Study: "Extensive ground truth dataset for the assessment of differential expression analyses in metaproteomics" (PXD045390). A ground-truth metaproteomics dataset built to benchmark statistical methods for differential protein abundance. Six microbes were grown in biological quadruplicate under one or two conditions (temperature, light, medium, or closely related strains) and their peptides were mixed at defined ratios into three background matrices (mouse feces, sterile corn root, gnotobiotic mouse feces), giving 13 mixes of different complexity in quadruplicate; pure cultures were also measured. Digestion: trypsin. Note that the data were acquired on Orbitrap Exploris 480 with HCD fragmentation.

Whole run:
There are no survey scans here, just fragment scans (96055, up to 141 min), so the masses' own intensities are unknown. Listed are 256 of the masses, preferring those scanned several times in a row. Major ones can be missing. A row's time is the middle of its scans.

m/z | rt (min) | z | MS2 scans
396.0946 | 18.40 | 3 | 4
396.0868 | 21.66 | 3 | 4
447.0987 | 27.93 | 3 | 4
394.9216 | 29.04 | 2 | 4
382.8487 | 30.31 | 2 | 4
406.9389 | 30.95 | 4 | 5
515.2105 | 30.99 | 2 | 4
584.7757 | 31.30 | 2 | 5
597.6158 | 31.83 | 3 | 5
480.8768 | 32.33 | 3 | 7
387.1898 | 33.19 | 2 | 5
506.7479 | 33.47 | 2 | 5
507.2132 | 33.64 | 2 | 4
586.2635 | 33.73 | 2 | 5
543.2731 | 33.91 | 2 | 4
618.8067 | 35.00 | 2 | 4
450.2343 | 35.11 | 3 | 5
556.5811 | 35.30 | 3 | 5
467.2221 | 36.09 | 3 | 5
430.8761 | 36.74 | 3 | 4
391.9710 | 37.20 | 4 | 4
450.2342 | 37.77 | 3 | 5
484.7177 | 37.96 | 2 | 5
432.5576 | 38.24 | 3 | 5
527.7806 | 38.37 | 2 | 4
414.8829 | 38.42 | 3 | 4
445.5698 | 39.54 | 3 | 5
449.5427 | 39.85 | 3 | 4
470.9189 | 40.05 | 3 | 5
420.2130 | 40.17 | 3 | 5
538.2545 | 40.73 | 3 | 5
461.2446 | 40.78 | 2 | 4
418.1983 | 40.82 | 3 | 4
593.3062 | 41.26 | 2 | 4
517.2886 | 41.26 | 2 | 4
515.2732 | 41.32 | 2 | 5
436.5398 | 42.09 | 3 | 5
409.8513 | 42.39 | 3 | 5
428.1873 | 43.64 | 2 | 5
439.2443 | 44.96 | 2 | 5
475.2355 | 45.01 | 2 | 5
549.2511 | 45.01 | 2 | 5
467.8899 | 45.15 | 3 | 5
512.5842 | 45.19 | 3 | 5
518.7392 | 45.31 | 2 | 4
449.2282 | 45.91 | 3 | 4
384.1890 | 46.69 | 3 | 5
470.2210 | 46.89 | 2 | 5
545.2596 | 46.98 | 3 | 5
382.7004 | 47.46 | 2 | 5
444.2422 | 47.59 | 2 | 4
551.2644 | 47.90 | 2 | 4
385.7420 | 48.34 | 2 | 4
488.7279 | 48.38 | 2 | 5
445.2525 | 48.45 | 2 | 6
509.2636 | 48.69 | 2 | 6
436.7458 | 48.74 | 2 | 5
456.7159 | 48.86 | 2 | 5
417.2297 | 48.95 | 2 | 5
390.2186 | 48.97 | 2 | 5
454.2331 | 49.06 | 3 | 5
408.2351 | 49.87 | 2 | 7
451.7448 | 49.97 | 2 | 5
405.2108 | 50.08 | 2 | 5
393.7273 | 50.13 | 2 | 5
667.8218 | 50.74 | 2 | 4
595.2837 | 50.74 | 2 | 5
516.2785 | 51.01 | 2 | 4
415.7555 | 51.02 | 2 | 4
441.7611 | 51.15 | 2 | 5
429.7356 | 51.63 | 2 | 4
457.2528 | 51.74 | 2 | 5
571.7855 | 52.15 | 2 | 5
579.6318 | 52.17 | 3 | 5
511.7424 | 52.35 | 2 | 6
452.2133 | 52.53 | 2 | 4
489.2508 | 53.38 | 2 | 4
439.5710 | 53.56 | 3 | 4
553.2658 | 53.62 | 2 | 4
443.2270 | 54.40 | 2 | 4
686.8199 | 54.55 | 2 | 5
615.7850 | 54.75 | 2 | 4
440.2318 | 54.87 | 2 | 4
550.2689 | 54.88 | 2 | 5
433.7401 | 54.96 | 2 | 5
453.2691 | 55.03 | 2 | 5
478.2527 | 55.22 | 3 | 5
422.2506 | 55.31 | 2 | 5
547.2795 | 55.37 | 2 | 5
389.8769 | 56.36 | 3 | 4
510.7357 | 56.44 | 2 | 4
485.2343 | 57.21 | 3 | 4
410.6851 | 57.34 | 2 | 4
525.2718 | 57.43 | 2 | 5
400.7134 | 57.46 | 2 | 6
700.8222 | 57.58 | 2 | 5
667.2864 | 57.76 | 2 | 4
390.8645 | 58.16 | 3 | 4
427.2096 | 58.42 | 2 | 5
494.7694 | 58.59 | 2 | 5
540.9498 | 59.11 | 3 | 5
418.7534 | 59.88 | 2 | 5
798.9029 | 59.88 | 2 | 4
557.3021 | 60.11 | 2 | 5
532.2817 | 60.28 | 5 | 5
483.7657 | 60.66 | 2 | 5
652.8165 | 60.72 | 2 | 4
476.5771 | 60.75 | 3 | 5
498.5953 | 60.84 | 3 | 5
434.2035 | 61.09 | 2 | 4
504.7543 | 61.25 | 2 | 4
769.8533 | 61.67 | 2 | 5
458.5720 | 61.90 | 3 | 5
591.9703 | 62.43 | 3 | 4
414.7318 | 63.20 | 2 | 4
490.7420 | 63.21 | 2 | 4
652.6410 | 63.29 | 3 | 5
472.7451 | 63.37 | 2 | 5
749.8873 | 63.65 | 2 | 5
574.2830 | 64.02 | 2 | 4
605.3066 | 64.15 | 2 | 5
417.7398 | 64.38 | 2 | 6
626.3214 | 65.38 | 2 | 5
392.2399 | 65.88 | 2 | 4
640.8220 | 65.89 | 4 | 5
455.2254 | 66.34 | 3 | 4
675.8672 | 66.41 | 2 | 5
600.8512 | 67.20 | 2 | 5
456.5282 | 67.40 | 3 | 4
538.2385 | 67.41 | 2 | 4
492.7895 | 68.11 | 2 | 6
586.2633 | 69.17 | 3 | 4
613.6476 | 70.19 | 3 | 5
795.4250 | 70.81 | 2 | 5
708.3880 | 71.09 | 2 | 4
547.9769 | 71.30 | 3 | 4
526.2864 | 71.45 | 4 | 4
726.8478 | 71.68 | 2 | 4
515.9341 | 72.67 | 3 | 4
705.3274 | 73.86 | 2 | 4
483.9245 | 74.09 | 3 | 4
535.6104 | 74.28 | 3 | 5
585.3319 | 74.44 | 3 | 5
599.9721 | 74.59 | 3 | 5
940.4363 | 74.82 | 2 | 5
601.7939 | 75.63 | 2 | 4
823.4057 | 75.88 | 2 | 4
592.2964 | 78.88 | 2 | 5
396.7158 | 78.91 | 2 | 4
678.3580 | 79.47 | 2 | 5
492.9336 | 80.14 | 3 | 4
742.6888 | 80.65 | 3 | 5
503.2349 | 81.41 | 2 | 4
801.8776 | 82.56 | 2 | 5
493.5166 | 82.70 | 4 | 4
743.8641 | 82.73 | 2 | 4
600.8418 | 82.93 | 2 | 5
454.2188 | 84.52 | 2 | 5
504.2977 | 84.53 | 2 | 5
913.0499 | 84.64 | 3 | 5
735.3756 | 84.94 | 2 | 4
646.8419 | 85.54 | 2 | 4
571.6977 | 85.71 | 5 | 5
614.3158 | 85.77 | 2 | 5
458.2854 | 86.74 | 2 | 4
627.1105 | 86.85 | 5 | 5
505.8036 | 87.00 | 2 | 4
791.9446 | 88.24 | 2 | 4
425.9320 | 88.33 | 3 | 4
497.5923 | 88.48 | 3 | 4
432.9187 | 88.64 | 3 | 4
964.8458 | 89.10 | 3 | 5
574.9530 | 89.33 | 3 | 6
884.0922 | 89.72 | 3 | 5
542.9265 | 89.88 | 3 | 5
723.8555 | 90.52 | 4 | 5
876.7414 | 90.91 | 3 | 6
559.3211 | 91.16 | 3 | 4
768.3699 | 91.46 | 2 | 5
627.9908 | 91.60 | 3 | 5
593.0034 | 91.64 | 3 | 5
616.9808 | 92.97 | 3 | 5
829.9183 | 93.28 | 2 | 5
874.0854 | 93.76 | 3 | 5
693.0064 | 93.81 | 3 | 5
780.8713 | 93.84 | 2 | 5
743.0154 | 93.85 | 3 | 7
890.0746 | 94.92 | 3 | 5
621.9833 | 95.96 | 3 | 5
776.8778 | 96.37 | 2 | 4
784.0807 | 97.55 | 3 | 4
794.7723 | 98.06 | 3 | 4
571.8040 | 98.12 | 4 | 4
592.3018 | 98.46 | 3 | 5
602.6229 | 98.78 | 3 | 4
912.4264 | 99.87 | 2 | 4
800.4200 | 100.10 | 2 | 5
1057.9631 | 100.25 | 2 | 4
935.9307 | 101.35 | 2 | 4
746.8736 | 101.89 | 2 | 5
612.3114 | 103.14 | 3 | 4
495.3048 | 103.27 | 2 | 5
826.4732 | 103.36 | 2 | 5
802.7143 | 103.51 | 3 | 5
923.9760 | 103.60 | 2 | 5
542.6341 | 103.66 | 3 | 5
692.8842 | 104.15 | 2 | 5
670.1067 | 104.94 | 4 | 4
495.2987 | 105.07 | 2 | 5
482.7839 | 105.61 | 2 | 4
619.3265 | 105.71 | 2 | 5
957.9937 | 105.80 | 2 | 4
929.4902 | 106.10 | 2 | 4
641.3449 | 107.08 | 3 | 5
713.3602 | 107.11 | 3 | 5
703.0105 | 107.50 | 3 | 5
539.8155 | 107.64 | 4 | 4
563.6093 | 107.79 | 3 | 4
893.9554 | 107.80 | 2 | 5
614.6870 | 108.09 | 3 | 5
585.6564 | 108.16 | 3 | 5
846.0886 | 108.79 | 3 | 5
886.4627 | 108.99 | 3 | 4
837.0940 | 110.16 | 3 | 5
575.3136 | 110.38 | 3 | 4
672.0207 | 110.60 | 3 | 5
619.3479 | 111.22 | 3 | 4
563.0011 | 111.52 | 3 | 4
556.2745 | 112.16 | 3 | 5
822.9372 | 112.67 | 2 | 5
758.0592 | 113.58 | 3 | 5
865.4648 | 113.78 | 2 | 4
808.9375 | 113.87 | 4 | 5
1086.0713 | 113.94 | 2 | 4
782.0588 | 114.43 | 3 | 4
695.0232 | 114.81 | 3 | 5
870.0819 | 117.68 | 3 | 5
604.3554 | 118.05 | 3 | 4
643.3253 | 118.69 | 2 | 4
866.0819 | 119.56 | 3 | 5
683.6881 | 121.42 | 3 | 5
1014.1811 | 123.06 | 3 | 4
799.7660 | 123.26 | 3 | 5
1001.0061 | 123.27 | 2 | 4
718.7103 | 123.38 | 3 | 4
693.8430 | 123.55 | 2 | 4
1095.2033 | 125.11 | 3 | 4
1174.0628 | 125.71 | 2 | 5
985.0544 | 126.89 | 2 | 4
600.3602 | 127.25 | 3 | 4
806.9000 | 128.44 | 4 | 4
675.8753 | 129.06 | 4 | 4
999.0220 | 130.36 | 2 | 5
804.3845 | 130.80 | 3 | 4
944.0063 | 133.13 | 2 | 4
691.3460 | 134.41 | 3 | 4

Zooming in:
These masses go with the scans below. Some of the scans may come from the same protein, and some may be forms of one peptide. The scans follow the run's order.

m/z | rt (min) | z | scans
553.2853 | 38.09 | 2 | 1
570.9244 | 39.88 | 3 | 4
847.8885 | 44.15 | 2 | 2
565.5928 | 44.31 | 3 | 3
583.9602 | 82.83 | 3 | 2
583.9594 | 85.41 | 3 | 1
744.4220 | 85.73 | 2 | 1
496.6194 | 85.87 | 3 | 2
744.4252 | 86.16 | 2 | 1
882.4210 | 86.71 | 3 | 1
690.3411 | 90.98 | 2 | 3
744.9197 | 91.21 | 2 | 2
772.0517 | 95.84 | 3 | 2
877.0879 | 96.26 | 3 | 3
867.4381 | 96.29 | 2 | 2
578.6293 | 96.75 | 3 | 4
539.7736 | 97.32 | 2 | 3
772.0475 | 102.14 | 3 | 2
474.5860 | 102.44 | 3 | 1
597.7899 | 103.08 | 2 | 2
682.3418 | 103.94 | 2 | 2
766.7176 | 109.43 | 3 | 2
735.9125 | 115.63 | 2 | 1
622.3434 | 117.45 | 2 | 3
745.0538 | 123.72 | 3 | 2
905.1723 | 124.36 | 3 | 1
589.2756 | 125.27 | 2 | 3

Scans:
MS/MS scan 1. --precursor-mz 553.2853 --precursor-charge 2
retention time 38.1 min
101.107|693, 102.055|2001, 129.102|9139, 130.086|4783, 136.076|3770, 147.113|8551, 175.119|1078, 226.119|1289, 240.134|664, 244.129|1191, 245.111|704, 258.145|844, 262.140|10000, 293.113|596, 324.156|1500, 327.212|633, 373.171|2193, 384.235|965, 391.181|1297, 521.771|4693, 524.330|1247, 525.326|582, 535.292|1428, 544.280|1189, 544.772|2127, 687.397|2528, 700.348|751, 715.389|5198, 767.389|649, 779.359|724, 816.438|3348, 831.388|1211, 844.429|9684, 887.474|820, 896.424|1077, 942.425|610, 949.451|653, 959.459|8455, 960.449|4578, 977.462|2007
Leading candidate: RGIGPAYEDK
Est. probability: 0.99
Annotated peaks: {"101.107": "imm(K)", "102.055": "imm(E)", "129.102": "y1-H2O", "130.086": "y1-NH3", "136.076": "imm(Y)", "147.113": "y1", "226.119": "GPA internal", "244.129": "y2-H2O", "245.111": "y2-NH3", "262.140": "y2", "293.113": "YE internal", "327.212": "b3", "373.171": "y3-H2O", "384.235": "b4", "391.181": "y3", "544.280": "precursor-H2O(2+)", "544.772": "precursor-NH3(2+)", "687.397": "a7", "715.389": "b7", "779.359": "y7", "816.438": "a8", "844.429": "b8", "942.425": "b9-NH3", "959.459": "b9"}

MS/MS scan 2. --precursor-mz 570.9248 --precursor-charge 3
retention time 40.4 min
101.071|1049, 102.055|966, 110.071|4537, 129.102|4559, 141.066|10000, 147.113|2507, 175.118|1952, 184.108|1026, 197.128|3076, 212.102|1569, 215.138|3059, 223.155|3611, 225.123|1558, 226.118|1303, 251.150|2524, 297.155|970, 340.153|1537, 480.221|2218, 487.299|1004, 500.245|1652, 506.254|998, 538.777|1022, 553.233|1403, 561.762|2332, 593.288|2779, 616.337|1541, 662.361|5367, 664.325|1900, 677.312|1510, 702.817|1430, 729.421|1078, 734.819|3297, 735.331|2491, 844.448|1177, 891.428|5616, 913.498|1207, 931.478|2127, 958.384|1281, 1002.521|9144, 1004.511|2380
Leading candidate: ELDAM[Oxidation]REDAASNSGTK
Est. probability: 0.90
Annotated peaks: {"102.055": "a1", "129.102": "y1-H2O", "147.113": "y1", "215.138": "a2", "225.123": "b2-H2O", "340.153": "b3-H2O", "506.254": "y5", "593.288": "y6", "664.325": "y7", "677.312": "y13(2+)", "702.817": "y14-CH4SO(2+)", "734.819": "y14(2+)", "958.384": "b8-H2O"}
Looks chimeric with: HINDPYVQR [z=2] - y1 175.118, b2 251.150, b4 480.221, y5 662.361, y7 891.428, y8 1004.511

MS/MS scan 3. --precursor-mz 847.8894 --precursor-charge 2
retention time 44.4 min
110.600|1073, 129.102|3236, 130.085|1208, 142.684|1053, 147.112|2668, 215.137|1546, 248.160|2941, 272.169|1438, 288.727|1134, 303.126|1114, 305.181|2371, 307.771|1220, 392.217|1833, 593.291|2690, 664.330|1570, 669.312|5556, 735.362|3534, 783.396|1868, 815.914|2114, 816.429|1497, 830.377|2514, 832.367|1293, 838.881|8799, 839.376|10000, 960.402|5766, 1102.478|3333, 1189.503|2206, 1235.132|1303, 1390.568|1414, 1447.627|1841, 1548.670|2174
Against scan 2, this peptide measures about 15.99 Da lighter. The peaks in common include that scan's y1, y6 and y7. Moved by the same mass, divided by the ion's charge: that scan's y13(2+) to 669.312.
Leading candidate: ELDAMREDAASNSGTK
Est. probability: 0.99
Annotated peaks: {"129.102": "y1-H2O", "130.085": "y1-NH3", "147.112": "y1", "215.137": "a2", "248.160": "y2", "305.181": "y3", "392.217": "y4", "593.291": "y6", "664.330": "y7", "669.312": "y13(2+)", "735.362": "y8", "832.367": "y9-H2O", "838.881": "precursor-H2O(2+)", "839.376": "precursor-NH3(2+)", "960.402": "b8", "1102.478": "b10", "1189.503": "b11", "1390.568": "b13", "1447.627": "b14", "1548.670": "b15"}

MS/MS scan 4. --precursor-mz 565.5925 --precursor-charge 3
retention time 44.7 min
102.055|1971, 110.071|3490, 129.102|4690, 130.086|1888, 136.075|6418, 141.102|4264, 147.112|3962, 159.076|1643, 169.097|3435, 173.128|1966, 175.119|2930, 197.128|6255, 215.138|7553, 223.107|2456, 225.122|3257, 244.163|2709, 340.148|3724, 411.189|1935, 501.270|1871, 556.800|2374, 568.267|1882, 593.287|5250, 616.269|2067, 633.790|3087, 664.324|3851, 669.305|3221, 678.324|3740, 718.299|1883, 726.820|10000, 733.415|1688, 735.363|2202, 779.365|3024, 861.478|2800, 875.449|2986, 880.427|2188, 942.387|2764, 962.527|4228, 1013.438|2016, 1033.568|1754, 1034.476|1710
The same neutral mass as scan 3, at another charge and at about the same time. Recurring here: that scan's y1, y6, y7, y8 and y13(2+).
Leading candidate: ELDAMREDAASNSGTK
Est. probability: 0.99
Annotated peaks: {"102.055": "a1", "129.102": "y1-H2O", "130.086": "y1-NH3", "147.112": "y1", "159.076": "AS internal", "215.138": "a2", "225.122": "b2-H2O", "340.148": "b3-H2O", "411.189": "b4-H2O", "568.267": "y11(2+)", "593.287": "y6", "633.790": "y12(2+)", "664.324": "y7", "669.305": "y13(2+)", "718.299": "y14-NH3(2+)", "726.820": "y14(2+)", "735.363": "y8", "942.387": "b8-H2O", "1013.438": "b9-H2O"}

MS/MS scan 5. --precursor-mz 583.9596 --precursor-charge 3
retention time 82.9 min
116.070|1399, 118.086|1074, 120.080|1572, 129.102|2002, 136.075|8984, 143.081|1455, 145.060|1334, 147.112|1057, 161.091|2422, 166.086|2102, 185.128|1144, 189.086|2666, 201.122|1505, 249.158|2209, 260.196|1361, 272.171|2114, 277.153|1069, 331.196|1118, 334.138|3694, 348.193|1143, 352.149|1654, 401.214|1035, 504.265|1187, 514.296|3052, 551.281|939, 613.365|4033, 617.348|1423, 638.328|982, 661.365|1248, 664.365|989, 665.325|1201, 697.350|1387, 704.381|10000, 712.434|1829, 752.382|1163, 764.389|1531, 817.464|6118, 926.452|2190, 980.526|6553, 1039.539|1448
Leading candidate: VM[Oxidation]DLADLDSLSGKVDR
Est. probability: 0.60
Annotated peaks: {"334.138": "a3", "638.328": "y12(2+)", "661.365": "y6", "752.382": "y14(2+)"}
Looks chimeric with: STYLSIEDIK [z=2] - y1 147.112, b2 189.086, y2 260.196, b3 352.149, y4 504.265, y5 617.348, y6 704.381, y7 817.464, y8 980.526

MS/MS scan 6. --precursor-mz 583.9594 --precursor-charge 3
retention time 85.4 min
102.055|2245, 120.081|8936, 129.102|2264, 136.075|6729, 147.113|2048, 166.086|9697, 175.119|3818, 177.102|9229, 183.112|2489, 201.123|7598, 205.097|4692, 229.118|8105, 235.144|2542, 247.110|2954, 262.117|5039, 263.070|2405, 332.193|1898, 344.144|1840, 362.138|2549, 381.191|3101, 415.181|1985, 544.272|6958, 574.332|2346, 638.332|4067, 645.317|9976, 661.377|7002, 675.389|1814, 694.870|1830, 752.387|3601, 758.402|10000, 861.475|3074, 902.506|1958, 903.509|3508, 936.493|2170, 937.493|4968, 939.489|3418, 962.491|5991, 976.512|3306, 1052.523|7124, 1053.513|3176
Leading candidate: VM[Oxidation]DLADLDSLSGKVDR
Est. probability: 0.90
Annotated peaks: {"175.119": "y1", "183.112": "b2-CH4SO", "247.110": "b2", "362.138": "b3", "574.332": "y5", "638.332": "y12(2+)", "694.870": "y13(2+)", "752.387": "y14(2+)", "861.475": "y8", "976.512": "y9"}
Looks chimeric with: GFGFITPDGGAK [z=2] - y1 147.113, b2 205.097, b3 262.117, y4 332.193, y6 544.272, y7 645.317, y8 758.402, y10 962.491

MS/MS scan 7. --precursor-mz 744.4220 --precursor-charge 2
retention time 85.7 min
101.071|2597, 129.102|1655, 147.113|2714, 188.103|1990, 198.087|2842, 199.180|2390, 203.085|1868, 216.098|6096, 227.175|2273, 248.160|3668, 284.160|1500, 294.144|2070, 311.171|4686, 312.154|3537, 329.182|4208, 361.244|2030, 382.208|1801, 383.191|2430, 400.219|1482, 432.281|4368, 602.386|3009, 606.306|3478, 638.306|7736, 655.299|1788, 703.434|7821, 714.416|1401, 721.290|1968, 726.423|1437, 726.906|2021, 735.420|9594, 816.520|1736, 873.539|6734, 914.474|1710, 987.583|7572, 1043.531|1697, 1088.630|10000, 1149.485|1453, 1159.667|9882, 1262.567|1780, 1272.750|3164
Leading candidate: QSIATNGITGIALTK
Est. probability: 0.99
Annotated peaks: {"101.071": "a1", "129.102": "y1-H2O", "147.113": "y1", "188.103": "a2", "198.087": "b2-H2O", "216.098": "b2", "248.160": "y2", "311.171": "b3-H2O", "312.154": "b3-NH3", "329.182": "b3", "361.244": "y3", "382.208": "b4-H2O", "383.191": "b4-NH3", "400.219": "b4", "432.281": "y4", "602.386": "y6", "655.299": "b7-NH3", "703.434": "y7", "735.420": "precursor-H2O(2+)", "816.520": "y8", "873.539": "y9", "987.583": "y10", "1088.630": "y11", "1159.667": "y12", "1272.750": "y13"}

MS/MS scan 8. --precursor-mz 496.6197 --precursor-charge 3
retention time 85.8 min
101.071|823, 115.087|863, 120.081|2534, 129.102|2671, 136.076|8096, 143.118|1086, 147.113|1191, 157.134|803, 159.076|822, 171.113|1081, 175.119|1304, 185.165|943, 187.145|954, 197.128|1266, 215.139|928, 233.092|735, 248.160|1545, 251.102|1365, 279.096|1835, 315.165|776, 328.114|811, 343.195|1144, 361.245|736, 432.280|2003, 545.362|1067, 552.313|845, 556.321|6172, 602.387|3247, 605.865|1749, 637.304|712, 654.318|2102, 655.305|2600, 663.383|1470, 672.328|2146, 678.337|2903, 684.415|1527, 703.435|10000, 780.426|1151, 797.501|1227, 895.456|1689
Same neutral mass as scan 7, at another charge and at about the same time. Shared peaks include scan 7's y1, y2, y3, y4, y6 and y7.
Leading candidate: QSIATNGITGIALTK
Est. probability: 0.99
Annotated peaks: {"101.071": "a1", "129.102": "y1-H2O", "147.113": "y1", "248.160": "y2", "343.195": "TGIA internal", "361.245": "y3", "432.280": "y4", "545.362": "y5", "602.387": "y6", "654.318": "b7-H2O", "655.305": "b7-NH3", "672.328": "b7", "703.435": "y7"}

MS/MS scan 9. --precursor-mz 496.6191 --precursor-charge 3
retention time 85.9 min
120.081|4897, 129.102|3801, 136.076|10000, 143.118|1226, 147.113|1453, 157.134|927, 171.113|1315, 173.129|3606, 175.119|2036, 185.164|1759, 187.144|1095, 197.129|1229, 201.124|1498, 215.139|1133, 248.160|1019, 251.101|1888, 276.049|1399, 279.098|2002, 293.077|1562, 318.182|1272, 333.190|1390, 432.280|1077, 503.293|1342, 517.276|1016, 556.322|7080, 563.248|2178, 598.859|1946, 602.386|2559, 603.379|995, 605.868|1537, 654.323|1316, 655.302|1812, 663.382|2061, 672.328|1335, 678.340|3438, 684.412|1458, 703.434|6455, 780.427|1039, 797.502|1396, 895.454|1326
Same precursor as scan 8 and at about the same time. Shared peaks include scan 8's b7, y1, y2, y4, y6 and y7.
Leading candidate: QSIATNGITGIALTK
Est. probability: 0.90
Annotated peaks: {"129.102": "y1-H2O", "147.113": "y1", "248.160": "y2", "432.280": "y4", "602.386": "y6", "654.323": "b7-H2O", "655.302": "b7-NH3", "672.328": "b7", "703.434": "y7"}

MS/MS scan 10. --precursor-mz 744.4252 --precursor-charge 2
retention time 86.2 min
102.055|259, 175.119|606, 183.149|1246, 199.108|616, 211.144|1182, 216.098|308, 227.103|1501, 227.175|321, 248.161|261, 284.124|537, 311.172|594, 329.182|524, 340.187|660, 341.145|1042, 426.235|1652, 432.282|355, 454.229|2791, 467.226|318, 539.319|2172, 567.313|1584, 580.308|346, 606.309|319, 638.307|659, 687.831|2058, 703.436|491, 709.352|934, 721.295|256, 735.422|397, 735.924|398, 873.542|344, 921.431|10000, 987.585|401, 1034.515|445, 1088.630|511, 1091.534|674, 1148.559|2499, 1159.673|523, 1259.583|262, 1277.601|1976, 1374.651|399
The same neutral mass as scan 9, at another charge and at about the same time. Shared peaks include that scan's y2, y4 and y7.
Leading candidate: QSIATNGITGIALTK
Est. probability: 0.90
Annotated peaks: {"216.098": "b2", "248.161": "y2", "311.172": "b3-H2O", "329.182": "b3", "432.282": "y4", "703.436": "y7", "735.422": "precursor-H2O(2+)", "735.924": "precursor-H2O(2+)+i", "873.542": "y9", "987.585": "y10", "1088.630": "y11", "1159.673": "y12"}
Looks chimeric with: LPEGGIPDEIYER [z=2] - y1 175.119, b2 211.144, b3 340.187, b5 454.229, y3 467.226, b6 567.313, y4 580.308, y5 709.352, y7 921.431, y8 1034.515, y9 1091.534, y10 1148.559, y11 1277.601, y12 1374.651

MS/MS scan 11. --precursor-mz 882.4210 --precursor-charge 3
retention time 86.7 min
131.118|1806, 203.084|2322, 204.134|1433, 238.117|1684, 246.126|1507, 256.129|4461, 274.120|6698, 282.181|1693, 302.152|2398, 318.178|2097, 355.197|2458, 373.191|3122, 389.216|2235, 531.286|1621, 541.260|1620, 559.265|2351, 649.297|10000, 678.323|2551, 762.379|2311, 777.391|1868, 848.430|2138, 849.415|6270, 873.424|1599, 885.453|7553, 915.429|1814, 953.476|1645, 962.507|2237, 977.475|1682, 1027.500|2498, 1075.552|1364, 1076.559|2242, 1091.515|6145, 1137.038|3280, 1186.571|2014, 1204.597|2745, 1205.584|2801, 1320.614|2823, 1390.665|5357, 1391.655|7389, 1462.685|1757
Leading candidate: IC[Carbamidomethyl]VGYM[Oxidation]LDGEQIDHLPASQGAQAR
Est. probability: 0.60
Annotated peaks: {"238.117": "PAS-H2O internal", "246.126": "a2", "256.129": "PAS internal", "274.120": "b2", "282.181": "LPA internal", "373.191": "b3", "885.453": "y9", "953.476": "y18(2+)", "1137.038": "y21(2+)", "1186.571": "y22(2+)"}
Looks chimeric with: ATTVGEINEAVM[Oxidation]AAANGK [z=2] - y2 204.134, y3 318.178, y4 389.216, y6 531.286, y7 678.323, y8 777.391, y9 848.430, y10 977.475, y11 1091.515, y12 1204.597, y14 1390.665

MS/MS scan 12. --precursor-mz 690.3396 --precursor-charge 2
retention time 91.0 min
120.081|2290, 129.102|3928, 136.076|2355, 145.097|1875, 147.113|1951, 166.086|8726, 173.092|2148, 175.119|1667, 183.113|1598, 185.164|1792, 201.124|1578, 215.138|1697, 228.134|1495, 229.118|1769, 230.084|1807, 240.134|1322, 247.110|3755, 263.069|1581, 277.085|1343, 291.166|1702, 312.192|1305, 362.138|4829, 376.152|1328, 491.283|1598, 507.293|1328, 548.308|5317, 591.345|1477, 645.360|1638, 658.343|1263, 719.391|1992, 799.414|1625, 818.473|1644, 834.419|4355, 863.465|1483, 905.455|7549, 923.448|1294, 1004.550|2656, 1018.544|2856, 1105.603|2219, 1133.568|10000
Relative to scan 6, this peptide measures about 370.19 Da lighter. Recurring here: scan 6's b2 and b3. Moved by the same mass: that scan's y8 to 491.283 (y5 here).
Leading candidate: VM[Oxidation]DLADLDSLSGK
Est. probability: 0.99
Annotated peaks: {"129.102": "y1-H2O", "147.113": "y1", "183.113": "b2-CH4SO", "247.110": "b2", "291.166": "y3", "362.138": "b3", "376.152": "M[Oxidation]DL internal", "491.283": "y5", "658.343": "precursor-CH4SO(2+)", "719.391": "y7", "834.419": "y8", "905.455": "y9", "1018.544": "y10", "1133.568": "y11"}

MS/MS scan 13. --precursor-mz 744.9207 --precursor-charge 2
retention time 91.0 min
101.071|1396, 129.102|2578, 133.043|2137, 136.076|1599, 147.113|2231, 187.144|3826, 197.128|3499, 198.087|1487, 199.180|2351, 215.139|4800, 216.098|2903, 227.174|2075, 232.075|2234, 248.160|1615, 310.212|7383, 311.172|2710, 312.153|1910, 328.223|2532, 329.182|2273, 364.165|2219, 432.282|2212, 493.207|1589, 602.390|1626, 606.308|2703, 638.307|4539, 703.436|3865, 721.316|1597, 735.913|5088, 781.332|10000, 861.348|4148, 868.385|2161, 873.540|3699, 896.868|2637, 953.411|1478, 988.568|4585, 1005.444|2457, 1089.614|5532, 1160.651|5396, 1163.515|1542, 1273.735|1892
Compared with scan 8, the neutral mass is about 0.99 Da heavier. Shared peaks include scan 8's y1, y2, y4, y6 and y7.
Leading candidate: QSIATN[Deamidated]GITGIALTK
Est. probability: 0.99
Annotated peaks: {"101.071": "a1", "129.102": "y1-H2O", "147.113": "y1", "187.144": "IT-CO internal", "197.128": "IT-H2O internal", "198.087": "b2-H2O", "215.139": "IT internal", "216.098": "b2", "248.160": "y2", "311.172": "b3-H2O", "312.153": "b3-NH3", "329.182": "b3", "432.282": "y4", "602.390": "y6", "703.436": "y7", "735.913": "precursor-H2O(2+)", "873.540": "y9", "988.568": "y10", "1089.614": "y11", "1160.651": "y12", "1273.735": "y13"}

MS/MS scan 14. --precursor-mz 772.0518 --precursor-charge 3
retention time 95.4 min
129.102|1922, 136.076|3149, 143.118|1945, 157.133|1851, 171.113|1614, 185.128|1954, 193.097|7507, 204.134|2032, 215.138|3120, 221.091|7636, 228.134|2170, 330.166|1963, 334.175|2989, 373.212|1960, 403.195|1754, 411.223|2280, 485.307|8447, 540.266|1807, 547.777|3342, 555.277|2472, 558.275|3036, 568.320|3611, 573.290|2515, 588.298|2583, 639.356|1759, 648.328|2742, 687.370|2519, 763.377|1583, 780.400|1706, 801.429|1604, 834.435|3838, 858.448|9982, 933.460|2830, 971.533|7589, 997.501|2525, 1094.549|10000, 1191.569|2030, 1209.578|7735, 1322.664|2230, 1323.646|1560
Leading candidate: GLGVAEVSHQAIM[Oxidation]DELTSVADR
Est. probability: 0.60
Annotated peaks: {"143.118": "a2", "171.113": "b2", "228.134": "b3", "573.290": "b12-NH3(2+)", "648.328": "y6"}
Looks chimeric with: ALSDSVIGC[Carbamidomethyl]GVPALGK [z=2] - b2 185.128, y2 204.134, y5 485.307, y8 801.429, y9 858.448, y10 971.533

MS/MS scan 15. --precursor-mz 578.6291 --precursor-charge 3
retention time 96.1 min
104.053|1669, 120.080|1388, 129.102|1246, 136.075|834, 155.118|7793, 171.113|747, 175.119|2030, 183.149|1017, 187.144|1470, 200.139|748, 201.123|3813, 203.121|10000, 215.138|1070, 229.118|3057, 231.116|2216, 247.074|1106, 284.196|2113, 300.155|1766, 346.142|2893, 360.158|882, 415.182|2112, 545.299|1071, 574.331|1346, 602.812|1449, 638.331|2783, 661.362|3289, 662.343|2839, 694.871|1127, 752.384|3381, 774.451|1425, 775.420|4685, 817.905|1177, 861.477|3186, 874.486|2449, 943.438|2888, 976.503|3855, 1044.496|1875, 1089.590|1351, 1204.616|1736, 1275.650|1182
Relative to scan 6, this peptide measures about 15.99 Da lighter. The peaks in common include scan 6's y1, y5, y8, y9, y12(2+), y13(2+) and y14(2+). Shifted by that mass: scan 6's b2 to 231.116, b3 to 346.142.
Leading candidate: VMDLADLDSLSGKVDR
Est. probability: 0.99
Annotated peaks: {"104.053": "imm(M)", "175.119": "y1", "201.123": "SL internal", "203.121": "a2", "229.118": "DL internal", "231.116": "b2", "247.074": "MD internal", "300.155": "DLA internal", "346.142": "b3", "360.158": "MDL internal", "415.182": "DLAD internal", "545.299": "y10(2+)", "574.331": "y5", "602.812": "y11(2+)", "638.331": "y12(2+)", "661.362": "y6", "694.871": "y13(2+)", "752.384": "y14(2+)", "774.451": "y7", "817.905": "y15(2+)", "861.477": "y8", "976.503": "y9", "1089.590": "y10", "1204.616": "y11", "1275.650": "y12"}

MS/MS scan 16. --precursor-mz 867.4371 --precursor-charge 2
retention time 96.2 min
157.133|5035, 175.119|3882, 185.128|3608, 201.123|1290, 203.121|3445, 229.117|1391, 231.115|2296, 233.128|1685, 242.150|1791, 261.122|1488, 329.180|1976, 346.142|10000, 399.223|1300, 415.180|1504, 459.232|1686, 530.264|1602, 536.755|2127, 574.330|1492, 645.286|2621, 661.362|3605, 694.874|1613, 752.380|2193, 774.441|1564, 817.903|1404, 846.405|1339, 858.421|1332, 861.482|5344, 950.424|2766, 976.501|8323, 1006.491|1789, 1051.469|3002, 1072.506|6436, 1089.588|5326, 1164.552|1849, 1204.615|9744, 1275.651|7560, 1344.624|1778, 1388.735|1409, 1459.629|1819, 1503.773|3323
The same neutral mass as scan 15, at another charge and at about the same time. Recurring here: scan 15's y8, y9, y10, y11, y12, y13(2+), y14(2+) and y15(2+).
Leading candidate: VMDLADLDSLSGKVDR
Est. probability: 0.99
Annotated peaks: {"157.133": "LA-CO internal", "175.119": "y1", "185.128": "LA internal", "201.123": "SL internal", "203.121": "a2", "229.117": "DL internal", "231.115": "b2", "346.142": "b3", "415.180": "DLAD internal", "459.232": "b4", "530.264": "b5", "574.330": "y5", "645.286": "b6", "661.362": "y6", "694.874": "y13(2+)", "752.380": "y14(2+)", "774.441": "y7", "817.903": "y15(2+)", "861.482": "y8", "976.501": "y9", "1089.588": "y10", "1204.615": "y11", "1275.651": "y12", "1388.735": "y13", "1503.773": "y14"}

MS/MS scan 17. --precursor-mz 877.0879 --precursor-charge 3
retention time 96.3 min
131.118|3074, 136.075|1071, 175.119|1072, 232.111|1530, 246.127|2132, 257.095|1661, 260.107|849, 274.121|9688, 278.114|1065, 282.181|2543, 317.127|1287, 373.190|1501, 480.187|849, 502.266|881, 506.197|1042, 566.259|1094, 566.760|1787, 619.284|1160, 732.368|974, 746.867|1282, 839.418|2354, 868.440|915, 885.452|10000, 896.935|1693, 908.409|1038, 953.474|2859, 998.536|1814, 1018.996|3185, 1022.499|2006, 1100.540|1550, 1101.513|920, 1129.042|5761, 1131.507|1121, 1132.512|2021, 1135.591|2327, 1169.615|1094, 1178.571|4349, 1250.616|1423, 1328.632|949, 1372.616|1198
Leading candidate: IC[Carbamidomethyl]VGYMLDGEQIDHLPASQGAQAR
Est. probability: 0.99
Annotated peaks: {"136.075": "imm(Y)", "175.119": "y1", "232.111": "C[Carbamidomethyl]V-CO internal", "246.127": "a2", "260.107": "C[Carbamidomethyl]V internal", "274.121": "b2", "282.181": "LPA internal", "317.127": "C[Carbamidomethyl]VG internal", "373.190": "b3", "480.187": "C[Carbamidomethyl]VGY internal", "839.418": "y16(2+)", "885.452": "y9", "896.935": "y17(2+)", "953.474": "y18(2+)", "998.536": "y10", "1018.996": "y19(2+)", "1129.042": "y21(2+)", "1135.591": "y11", "1178.571": "y22(2+)", "1250.616": "y12"}

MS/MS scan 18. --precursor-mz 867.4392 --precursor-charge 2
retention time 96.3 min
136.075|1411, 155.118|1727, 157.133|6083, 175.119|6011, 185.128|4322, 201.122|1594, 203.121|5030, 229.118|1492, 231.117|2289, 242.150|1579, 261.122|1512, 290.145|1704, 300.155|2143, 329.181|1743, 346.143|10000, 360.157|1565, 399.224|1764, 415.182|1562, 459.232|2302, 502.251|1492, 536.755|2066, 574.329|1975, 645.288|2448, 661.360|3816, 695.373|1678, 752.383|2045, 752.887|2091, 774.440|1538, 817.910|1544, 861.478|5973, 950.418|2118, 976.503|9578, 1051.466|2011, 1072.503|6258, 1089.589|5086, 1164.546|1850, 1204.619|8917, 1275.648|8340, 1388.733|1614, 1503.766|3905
Same neutral mass as scan 15, in a different charge state and at about the same time. The peaks in common include scan 15's y7, y8, y9, y10, y11, y12, y14(2+) and y15(2+).
Leading candidate: VMDLADLDSLSGKVDR
Est. probability: 0.99
Annotated peaks: {"157.133": "LA-CO internal", "175.119": "y1", "185.128": "LA internal", "201.122": "SL internal", "203.121": "a2", "229.118": "DL internal", "231.117": "b2", "290.145": "y2", "300.155": "DLA internal", "346.143": "b3", "360.157": "MDL internal", "415.182": "DLAD internal", "459.232": "b4", "574.329": "y5", "645.288": "b6", "661.360": "y6", "752.383": "y14(2+)", "752.887": "y14(2+)+i", "774.440": "y7", "817.910": "y15(2+)", "861.478": "y8", "976.503": "y9", "1089.589": "y10", "1204.619": "y11", "1275.648": "y12", "1388.733": "y13", "1503.766": "y14"}

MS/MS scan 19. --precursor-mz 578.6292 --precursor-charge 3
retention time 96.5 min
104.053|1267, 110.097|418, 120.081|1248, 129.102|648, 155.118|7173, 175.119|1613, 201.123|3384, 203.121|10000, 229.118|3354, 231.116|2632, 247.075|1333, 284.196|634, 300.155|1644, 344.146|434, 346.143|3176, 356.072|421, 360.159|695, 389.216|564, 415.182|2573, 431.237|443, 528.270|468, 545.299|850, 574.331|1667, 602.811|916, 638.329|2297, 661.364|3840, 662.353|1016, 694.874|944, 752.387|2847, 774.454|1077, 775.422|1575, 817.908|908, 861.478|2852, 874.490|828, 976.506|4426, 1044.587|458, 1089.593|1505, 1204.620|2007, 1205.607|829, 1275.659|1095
The same precursor as scan 15 and at about the same time. The peaks in common include scan 15's y10(2+), y11, y11(2+), y12, y12(2+), y13(2+), y14(2+) and y15(2+).
Leading candidate: VMDLADLDSLSGKVDR
Est. probability: 0.99
Annotated peaks: {"104.053": "imm(M)", "175.119": "y1", "201.123": "SL internal", "203.121": "a2", "229.118": "DL internal", "231.116": "b2", "247.075": "MD internal", "300.155": "DLA internal", "344.146": "DLD internal", "346.143": "b3", "360.159": "MDL internal", "389.216": "y3", "415.182": "DLAD internal", "545.299": "y10(2+)", "574.331": "y5", "602.811": "y11(2+)", "638.329": "y12(2+)", "661.364": "y6", "694.874": "y13(2+)", "752.387": "y14(2+)", "774.454": "y7", "817.908": "y15(2+)", "861.478": "y8", "976.506": "y9", "1089.593": "y10", "1204.620": "y11", "1275.659": "y12"}

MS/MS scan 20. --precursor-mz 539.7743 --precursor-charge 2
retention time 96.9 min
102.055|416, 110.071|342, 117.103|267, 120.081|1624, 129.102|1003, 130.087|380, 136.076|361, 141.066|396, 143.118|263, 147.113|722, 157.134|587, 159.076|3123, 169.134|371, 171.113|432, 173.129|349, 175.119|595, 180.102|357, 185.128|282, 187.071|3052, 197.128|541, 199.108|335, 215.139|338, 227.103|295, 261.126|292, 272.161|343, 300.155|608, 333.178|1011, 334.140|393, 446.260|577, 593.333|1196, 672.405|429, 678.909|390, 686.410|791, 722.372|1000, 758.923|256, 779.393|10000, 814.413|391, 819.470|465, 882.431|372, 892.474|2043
Leading candidate: DAIGEFLGEK
Est. probability: 0.99
Annotated peaks: {"102.055": "imm(E)", "120.081": "imm(F)", "129.102": "y1-H2O", "130.087": "y1-NH3", "143.118": "IG-CO internal", "147.113": "y1", "157.134": "AI-CO internal", "159.076": "a2", "171.113": "IG internal", "185.128": "AI internal", "187.071": "b2", "272.161": "a3", "300.155": "b3", "333.178": "y3", "334.140": "GEF internal", "446.260": "y4", "593.333": "y5", "722.372": "y6", "779.393": "y7", "892.474": "y8"}

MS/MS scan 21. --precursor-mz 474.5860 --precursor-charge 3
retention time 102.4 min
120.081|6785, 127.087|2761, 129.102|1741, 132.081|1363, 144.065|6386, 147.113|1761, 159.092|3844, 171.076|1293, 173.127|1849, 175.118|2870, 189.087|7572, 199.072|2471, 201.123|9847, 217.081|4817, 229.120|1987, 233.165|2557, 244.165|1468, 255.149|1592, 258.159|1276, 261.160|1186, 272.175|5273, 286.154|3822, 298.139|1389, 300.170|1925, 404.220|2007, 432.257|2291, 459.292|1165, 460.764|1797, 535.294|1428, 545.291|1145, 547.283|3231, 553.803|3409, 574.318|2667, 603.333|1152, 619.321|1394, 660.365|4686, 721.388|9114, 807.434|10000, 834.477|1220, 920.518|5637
Leading candidate: DTVWLFLDKER
Est. probability: 0.99
Annotated peaks: {"120.081": "imm(F)", "159.092": "imm(W)", "173.127": "TV-CO internal", "175.118": "y1", "189.087": "a2", "199.072": "b2-H2O", "201.123": "TV internal", "217.081": "b2", "233.165": "LF-CO internal", "261.160": "LF internal", "272.175": "WL-CO internal", "286.154": "y2-H2O", "298.139": "b3-H2O", "300.170": "WL internal", "404.220": "y6(2+)", "432.257": "y3", "460.764": "y7(2+)", "545.291": "y8-NH3(2+)", "547.283": "y4", "553.803": "y8(2+)", "603.333": "y9(2+)", "660.365": "y5", "807.434": "y6", "920.518": "y7"}

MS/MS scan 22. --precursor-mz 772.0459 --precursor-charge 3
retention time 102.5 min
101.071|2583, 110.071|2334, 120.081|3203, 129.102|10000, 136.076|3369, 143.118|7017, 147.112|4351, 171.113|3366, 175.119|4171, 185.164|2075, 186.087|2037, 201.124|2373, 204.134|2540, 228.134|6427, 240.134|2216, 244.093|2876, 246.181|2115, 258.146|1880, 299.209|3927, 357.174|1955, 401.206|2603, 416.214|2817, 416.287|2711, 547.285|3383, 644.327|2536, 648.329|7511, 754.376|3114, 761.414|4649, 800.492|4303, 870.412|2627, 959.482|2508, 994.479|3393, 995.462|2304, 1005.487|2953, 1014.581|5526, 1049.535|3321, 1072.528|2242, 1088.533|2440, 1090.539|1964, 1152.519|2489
Leading candidate: GLGVAEVSHQAIM[Oxidation]DELTSVADR
Est. probability: 0.90
Annotated peaks: {"101.071": "imm(Q)", "110.071": "imm(H)", "143.118": "a2", "171.113": "b2", "175.119": "y1", "228.134": "b3", "240.134": "SVA-H2O internal", "258.146": "SVA internal", "357.174": "GVAE internal", "547.285": "y5", "648.329": "y6", "761.414": "y7", "994.479": "y18(2+)", "1005.487": "y9", "1049.535": "b11", "1072.528": "y20(2+)", "1152.519": "y10"}

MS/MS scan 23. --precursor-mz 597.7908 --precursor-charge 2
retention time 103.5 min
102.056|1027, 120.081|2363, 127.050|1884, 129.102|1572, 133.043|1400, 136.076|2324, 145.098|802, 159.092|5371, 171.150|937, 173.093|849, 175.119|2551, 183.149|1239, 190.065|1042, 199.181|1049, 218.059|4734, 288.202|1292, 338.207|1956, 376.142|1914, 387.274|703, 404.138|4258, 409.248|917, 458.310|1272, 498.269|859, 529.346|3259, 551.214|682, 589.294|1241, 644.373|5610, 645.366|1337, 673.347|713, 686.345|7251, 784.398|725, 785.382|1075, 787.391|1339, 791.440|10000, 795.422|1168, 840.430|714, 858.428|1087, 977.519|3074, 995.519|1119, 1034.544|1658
Leading candidate: C[Carbamidomethyl]GWFDAALVR
Est. probability: 0.99
Annotated peaks: {"120.081": "imm(F)", "133.043": "a1", "159.092": "imm(W)", "175.119": "y1", "190.065": "a2", "218.059": "b2", "376.142": "a3", "387.274": "y3", "404.138": "b3", "458.310": "y4", "529.346": "y5", "644.373": "y6", "791.440": "y7", "977.519": "y8", "1034.544": "y9"}

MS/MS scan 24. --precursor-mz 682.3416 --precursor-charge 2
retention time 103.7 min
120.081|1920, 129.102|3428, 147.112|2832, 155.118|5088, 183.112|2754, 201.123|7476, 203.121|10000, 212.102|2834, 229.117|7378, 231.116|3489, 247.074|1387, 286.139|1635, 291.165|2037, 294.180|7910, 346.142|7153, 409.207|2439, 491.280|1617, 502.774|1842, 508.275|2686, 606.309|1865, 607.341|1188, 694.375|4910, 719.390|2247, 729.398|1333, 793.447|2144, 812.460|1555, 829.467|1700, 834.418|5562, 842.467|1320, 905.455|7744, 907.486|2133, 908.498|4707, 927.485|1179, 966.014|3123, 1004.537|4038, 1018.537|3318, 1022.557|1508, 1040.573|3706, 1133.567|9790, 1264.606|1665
Relative to scan 12, this peptide measures about 16.00 Da lighter. Shared peaks include scan 12's y1, y3, y5, y7, y8, y9, y10 and y11. Moved by the same mass: that scan's b2 to 231.116, b3 to 346.142.
Leading candidate: VMDLADLDSLSGK
Est. probability: 0.99
Annotated peaks: {"129.102": "y1-H2O", "147.112": "y1", "183.112": "SL-H2O internal", "201.123": "SL internal", "203.121": "a2", "231.116": "b2", "247.074": "MD internal", "291.165": "y3", "346.142": "b3", "491.280": "y5", "606.309": "y6", "719.390": "y7", "834.418": "y8", "905.455": "y9", "1018.537": "y10", "1133.567": "y11", "1264.606": "y12"}
Looks chimeric with: LDGTSIRVPTPNVSVVDFK [z=3] - b2 229.117, b3 286.139, y2 294.180, y3 409.207, y4 508.275, y5 607.341, y6 694.375, y7 793.447, b8 842.467, y8 907.486, y9 1004.537, b10 1040.573

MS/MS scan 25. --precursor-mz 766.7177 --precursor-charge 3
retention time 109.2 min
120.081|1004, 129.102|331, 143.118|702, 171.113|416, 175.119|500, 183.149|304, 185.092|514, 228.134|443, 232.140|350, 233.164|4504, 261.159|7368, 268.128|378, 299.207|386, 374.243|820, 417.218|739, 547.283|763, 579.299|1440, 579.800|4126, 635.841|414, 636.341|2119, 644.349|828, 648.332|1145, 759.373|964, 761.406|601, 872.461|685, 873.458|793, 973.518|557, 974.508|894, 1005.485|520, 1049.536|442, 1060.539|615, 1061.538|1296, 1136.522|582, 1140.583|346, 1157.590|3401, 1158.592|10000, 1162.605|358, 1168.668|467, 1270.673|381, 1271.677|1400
Compared with scan 22, the neutral mass is about 15.98 Da lighter. Recurring here: scan 22's b2, b3, b11, y1, y5, y6 and y9. Shifted by that mass: scan 22's y10 to 1136.522.
Leading candidate: GLGVAEVSHQAIMDELTSVADR
Est. probability: 0.90
Annotated peaks: {"143.118": "a2", "171.113": "b2", "175.119": "y1", "228.134": "b3", "547.283": "y5", "648.332": "y6", "1005.485": "y9", "1049.536": "b11", "1136.522": "y10"}
Looks chimeric with: FILPSTLDNLGQGR [z=2] - y2 232.140, b2 261.159, b3 374.243, y4 417.218, y6 644.349, y7 759.373, y8 872.461, y10 1060.539, y11 1157.590, y12 1270.673

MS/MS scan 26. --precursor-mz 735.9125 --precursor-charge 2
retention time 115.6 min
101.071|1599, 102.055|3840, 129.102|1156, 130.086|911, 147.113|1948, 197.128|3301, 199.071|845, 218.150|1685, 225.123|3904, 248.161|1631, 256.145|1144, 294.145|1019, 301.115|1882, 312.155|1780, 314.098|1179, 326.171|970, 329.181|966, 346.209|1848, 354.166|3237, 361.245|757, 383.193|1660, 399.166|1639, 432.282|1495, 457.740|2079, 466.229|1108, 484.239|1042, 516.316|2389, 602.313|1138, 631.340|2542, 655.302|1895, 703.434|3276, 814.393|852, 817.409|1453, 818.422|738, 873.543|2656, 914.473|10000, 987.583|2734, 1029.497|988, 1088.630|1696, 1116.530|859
Against scan 7, this peptide measures about 17.02 Da lighter. Shared peaks include scan 7's y1, y2, y3, y4, y7, y9, y10 and y11. Moved by the same mass: scan 7's b3 to 312.155, b4 to 383.193.
Leading candidate: [Gln->pyro-Glu]-QSIATNGITGIALTK
Est. probability: 0.99
Annotated peaks: {"101.071": "imm(Q)", "129.102": "y1-H2O", "130.086": "y1-NH3", "147.113": "y1", "199.071": "b2", "248.161": "y2", "294.145": "b3-H2O", "312.155": "b3", "329.181": "GITG internal", "361.245": "y3", "383.193": "b4", "432.282": "y4", "466.229": "b5-H2O", "484.239": "b5", "655.302": "b7", "703.434": "y7", "873.543": "y9", "987.583": "y10", "1088.630": "y11"}

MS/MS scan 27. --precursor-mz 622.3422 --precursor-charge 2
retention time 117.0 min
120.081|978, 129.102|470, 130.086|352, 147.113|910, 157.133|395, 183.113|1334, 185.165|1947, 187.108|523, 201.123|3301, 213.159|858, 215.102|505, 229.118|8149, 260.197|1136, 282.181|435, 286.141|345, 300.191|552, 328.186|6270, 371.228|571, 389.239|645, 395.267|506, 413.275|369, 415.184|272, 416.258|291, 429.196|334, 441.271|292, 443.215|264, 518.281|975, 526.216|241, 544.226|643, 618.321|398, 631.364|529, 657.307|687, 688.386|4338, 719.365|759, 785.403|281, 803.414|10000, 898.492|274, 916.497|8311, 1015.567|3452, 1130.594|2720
Leading candidate: LDVLDGLEELK
Est. probability: 0.99
Annotated peaks: {"129.102": "y1-H2O", "130.086": "y1-NH3", "147.113": "y1", "185.165": "VL-CO internal", "187.108": "DV-CO internal", "201.123": "a2", "213.159": "VL internal", "215.102": "DV internal", "229.118": "b2", "260.197": "y2", "286.141": "LDG internal", "300.191": "a3", "328.186": "b3", "371.228": "y3-H2O", "389.239": "y3", "413.275": "a4", "415.184": "DGLE internal", "429.196": "GLEE internal", "441.271": "b4", "443.215": "DVLD internal", "518.281": "y4", "631.364": "y5", "688.386": "y6", "785.403": "y7-H2O", "803.414": "y7", "898.492": "y8-H2O", "916.497": "y8", "1015.567": "y9", "1130.594": "y10"}

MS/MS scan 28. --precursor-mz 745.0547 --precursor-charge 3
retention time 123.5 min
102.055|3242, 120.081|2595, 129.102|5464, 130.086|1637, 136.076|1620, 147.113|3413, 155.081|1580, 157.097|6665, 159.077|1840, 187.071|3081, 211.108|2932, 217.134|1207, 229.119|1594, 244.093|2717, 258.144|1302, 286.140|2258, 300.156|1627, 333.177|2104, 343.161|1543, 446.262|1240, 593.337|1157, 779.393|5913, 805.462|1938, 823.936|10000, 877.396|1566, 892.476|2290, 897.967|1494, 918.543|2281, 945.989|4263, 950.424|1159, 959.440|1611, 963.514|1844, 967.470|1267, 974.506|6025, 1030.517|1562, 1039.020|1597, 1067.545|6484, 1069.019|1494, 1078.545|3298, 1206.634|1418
Compared with scan 20, the neutral mass is about 1154.61 Da heavier. Shared peaks include scan 20's y1, y3, y4, y7 and y8.
Leading candidate: VGEGPFPTELKDAIGEFLGEK
Est. probability: 0.99
Annotated peaks: {"102.055": "imm(E)", "120.081": "imm(F)", "129.102": "a2", "130.086": "y1-NH3", "147.113": "y1", "155.081": "GP internal", "157.097": "b2", "159.077": "GE-CO internal", "187.071": "GE internal", "244.093": "GEG internal", "258.144": "a3", "286.140": "b3", "300.156": "DAI internal", "333.177": "y3", "343.161": "b4", "446.262": "y4", "779.393": "y7", "823.936": "y15(2+)", "892.476": "y8", "945.989": "y17(2+)", "963.514": "y9", "974.506": "y18(2+)", "1030.517": "y19-NH3(2+)", "1039.020": "y19(2+)", "1067.545": "y20(2+)", "1078.545": "y10", "1206.634": "y11"}

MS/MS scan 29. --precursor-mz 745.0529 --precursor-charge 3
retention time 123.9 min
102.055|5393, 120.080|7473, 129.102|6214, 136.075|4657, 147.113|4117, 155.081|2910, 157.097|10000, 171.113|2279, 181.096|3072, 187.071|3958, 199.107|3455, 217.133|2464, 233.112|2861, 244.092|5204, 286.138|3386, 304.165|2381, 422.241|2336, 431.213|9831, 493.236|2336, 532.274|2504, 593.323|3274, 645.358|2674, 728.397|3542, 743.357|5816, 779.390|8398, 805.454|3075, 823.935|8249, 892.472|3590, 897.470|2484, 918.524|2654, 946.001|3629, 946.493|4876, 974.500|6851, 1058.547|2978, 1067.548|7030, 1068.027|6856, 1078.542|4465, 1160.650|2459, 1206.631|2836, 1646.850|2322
The same precursor as scan 28 and at about the same time. Shared peaks include that scan's y7, y8, y10, y11, y15(2+), y17(2+), y18(2+) and y20(2+).
Leading candidate: VGEGPFPTELKDAIGEFLGEK
Est. probability: 0.99
Annotated peaks: {"102.055": "imm(E)", "120.080": "imm(F)", "129.102": "a2", "147.113": "y1", "155.081": "GP internal", "157.097": "b2", "171.113": "IG internal", "181.096": "PT-H2O internal", "187.071": "GE internal", "199.107": "PT internal", "244.092": "GEG internal", "286.138": "b3", "593.323": "y5", "779.390": "y7", "823.935": "y15(2+)", "892.472": "y8", "897.470": "y16(2+)", "946.001": "y17(2+)", "946.493": "y9-NH3", "974.500": "y18(2+)", "1058.547": "y20-H2O(2+)", "1067.548": "y20(2+)", "1078.542": "y10", "1206.631": "y11", "1646.850": "y15"}

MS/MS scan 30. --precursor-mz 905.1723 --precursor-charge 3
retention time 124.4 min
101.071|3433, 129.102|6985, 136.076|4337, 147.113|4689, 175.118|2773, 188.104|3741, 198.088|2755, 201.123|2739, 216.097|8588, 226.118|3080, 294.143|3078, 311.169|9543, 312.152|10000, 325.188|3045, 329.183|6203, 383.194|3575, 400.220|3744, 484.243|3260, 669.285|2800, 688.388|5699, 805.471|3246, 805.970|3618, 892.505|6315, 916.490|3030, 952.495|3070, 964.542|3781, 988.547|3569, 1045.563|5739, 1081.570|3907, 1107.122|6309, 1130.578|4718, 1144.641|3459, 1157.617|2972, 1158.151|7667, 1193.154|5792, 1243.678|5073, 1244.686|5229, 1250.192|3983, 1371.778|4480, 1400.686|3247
Relative to scan 13, the neutral mass is about 1224.67 Da heavier. Shared peaks include that scan's b2, b3 and y1.
Leading candidate: QSIATN[Deamidated]GITGIALTKLDVLDGLEELK
Est. probability: 0.80
Annotated peaks: {"101.071": "a1", "129.102": "y1-H2O", "147.113": "y1", "188.104": "a2", "198.088": "b2-H2O", "201.123": "SI internal", "216.097": "b2", "311.169": "b3-H2O", "312.152": "b3-NH3", "329.183": "b3", "383.194": "b4-NH3", "400.220": "b4", "484.243": "b5-NH3", "688.388": "y6", "916.490": "y8", "964.542": "y18(2+)", "1107.122": "y21(2+)", "1130.578": "y10", "1193.154": "y23(2+)", "1243.678": "y11", "1244.686": "y11+i", "1371.778": "y12"}

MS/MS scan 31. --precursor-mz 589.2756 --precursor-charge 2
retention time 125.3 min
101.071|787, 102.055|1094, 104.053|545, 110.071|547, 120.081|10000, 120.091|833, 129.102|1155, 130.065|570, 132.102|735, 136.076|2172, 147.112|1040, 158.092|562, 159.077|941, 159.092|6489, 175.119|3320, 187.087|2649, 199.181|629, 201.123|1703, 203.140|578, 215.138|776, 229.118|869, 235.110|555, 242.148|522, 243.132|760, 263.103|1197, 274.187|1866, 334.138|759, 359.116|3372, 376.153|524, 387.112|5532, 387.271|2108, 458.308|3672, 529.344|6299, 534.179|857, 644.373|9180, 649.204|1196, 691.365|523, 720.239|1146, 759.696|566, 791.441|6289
Compared with scan 23, this peptide measures about 17.03 Da lighter. The peaks in common include that scan's y1, y3, y4, y5, y6 and y7. Moved by the same mass: scan 23's b3 to 387.112.
Leading candidate: C[Pyro-carbamidomethyl]GWFDAALVR
Est. probability: 0.70
Annotated peaks: {"120.081": "imm(F)", "158.092": "y1-NH3", "159.092": "imm(W)", "175.119": "y1", "263.103": "FD internal", "274.187": "y2", "334.138": "FDA internal", "359.116": "a3", "387.112": "b3", "387.271": "y3", "458.308": "y4", "529.344": "y5", "534.179": "b4", "644.373": "y6", "649.204": "b5", "720.239": "b6", "791.441": "y7"}

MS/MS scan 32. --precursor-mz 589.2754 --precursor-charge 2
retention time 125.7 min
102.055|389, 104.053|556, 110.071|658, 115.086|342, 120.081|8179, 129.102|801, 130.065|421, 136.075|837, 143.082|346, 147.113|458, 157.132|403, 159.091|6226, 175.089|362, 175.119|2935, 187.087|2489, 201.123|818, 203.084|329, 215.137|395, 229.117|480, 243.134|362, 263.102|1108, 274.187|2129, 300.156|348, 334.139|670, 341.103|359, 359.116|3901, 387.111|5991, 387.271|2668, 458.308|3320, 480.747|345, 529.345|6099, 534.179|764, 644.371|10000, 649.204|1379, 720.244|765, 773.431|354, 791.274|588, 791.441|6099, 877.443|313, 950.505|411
Relative to scan 23, this peptide measures about 17.03 Da lighter. Shared peaks include scan 23's y1, y3, y4, y5, y6 and y7. Shifted by that mass: scan 23's b3 to 387.111.
Leading candidate: C[Pyro-carbamidomethyl]GWFDAALVR
Est. probability: 0.70
Annotated peaks: {"115.086": "AA-CO internal", "120.081": "imm(F)", "143.082": "AA internal", "159.091": "imm(W)", "175.119": "y1", "263.102": "FD internal", "274.187": "y2", "334.139": "FDA internal", "359.116": "a3", "387.111": "b3", "387.271": "y3", "458.308": "y4", "480.747": "y8-NH3(2+)", "529.345": "y5", "534.179": "b4", "644.371": "y6", "649.204": "b5", "720.244": "b6", "773.431": "y7-H2O", "791.274": "b7", "791.441": "y7"}

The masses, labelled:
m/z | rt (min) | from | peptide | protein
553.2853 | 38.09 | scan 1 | RGIGPAYEDK | purA
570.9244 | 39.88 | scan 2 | ELDAM[Oxidation]REDAASNSGTK | purA
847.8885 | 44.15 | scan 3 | ELDAMREDAASNSGTK | purA
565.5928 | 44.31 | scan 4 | ELDAMREDAASNSGTK | purA
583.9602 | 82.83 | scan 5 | VM[Oxidation]DLADLDSLSGKVDR (uncertain) | purA, if the peptide is right
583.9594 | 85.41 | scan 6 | VM[Oxidation]DLADLDSLSGKVDR | purA
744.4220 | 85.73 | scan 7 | QSIATNGITGIALTK | purA
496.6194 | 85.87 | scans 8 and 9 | QSIATNGITGIALTK | purA
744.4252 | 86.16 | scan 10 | QSIATNGITGIALTK | purA
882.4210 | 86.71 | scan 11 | IC[Carbamidomethyl]VGYM[Oxidation]LDGEQIDHLPASQGAQAR (uncertain) | purA, if the peptide is right
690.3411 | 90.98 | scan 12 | VM[Oxidation]DLADLDSLSGK | purA
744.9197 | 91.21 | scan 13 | QSIATN[Deamidated]GITGIALTK | purA
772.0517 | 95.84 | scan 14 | GLGVAEVSHQAIM[Oxidation]DELTSVADR (uncertain) | purA, if the peptide is right
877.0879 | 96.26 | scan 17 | IC[Carbamidomethyl]VGYMLDGEQIDHLPASQGAQAR | purA
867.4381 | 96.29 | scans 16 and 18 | VMDLADLDSLSGKVDR | purA
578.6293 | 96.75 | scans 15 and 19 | VMDLADLDSLSGKVDR | purA
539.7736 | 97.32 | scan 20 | DAIGEFLGEK | purA
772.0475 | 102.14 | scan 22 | GLGVAEVSHQAIM[Oxidation]DELTSVADR | purA
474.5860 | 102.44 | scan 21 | DTVWLFLDKER | purA
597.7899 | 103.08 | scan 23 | C[Carbamidomethyl]GWFDAALVR | purA
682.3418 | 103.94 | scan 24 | VMDLADLDSLSGK | purA
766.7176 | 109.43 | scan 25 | GLGVAEVSHQAIMDELTSVADR | purA
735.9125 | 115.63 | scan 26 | [Gln->pyro-Glu]-QSIATNGITGIALTK | purA
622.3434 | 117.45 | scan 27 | LDVLDGLEELK | purA
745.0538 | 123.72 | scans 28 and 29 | VGEGPFPTELKDAIGEFLGEK | purA
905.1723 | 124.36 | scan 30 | QSIATN[Deamidated]GITGIALTKLDVLDGLEELK (uncertain) | purA, if the peptide is right
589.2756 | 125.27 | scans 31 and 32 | C[Pyro-carbamidomethyl]GWFDAALVR (uncertain) | purA, if the peptide is right

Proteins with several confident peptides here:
- Scans 1, 2, 3, 4, 6, 7, 8, 9, 10, 12, 13, 15, 16, 17, 18, 19, 20, 21, 22, 23, 24, 25, 26, 27, 28 and 29: 12 peptides of Adenylosuccinate synthetase (purA, Q1MCS2, Rhizobium johnstonii). These scans cover residues 113-128, 134-143, 151-166, 177-198, 204-214, 275-295 and 309-368 of its 432 residues. Scans 5, 11, 14, 30, 31 and 32 may belong here too.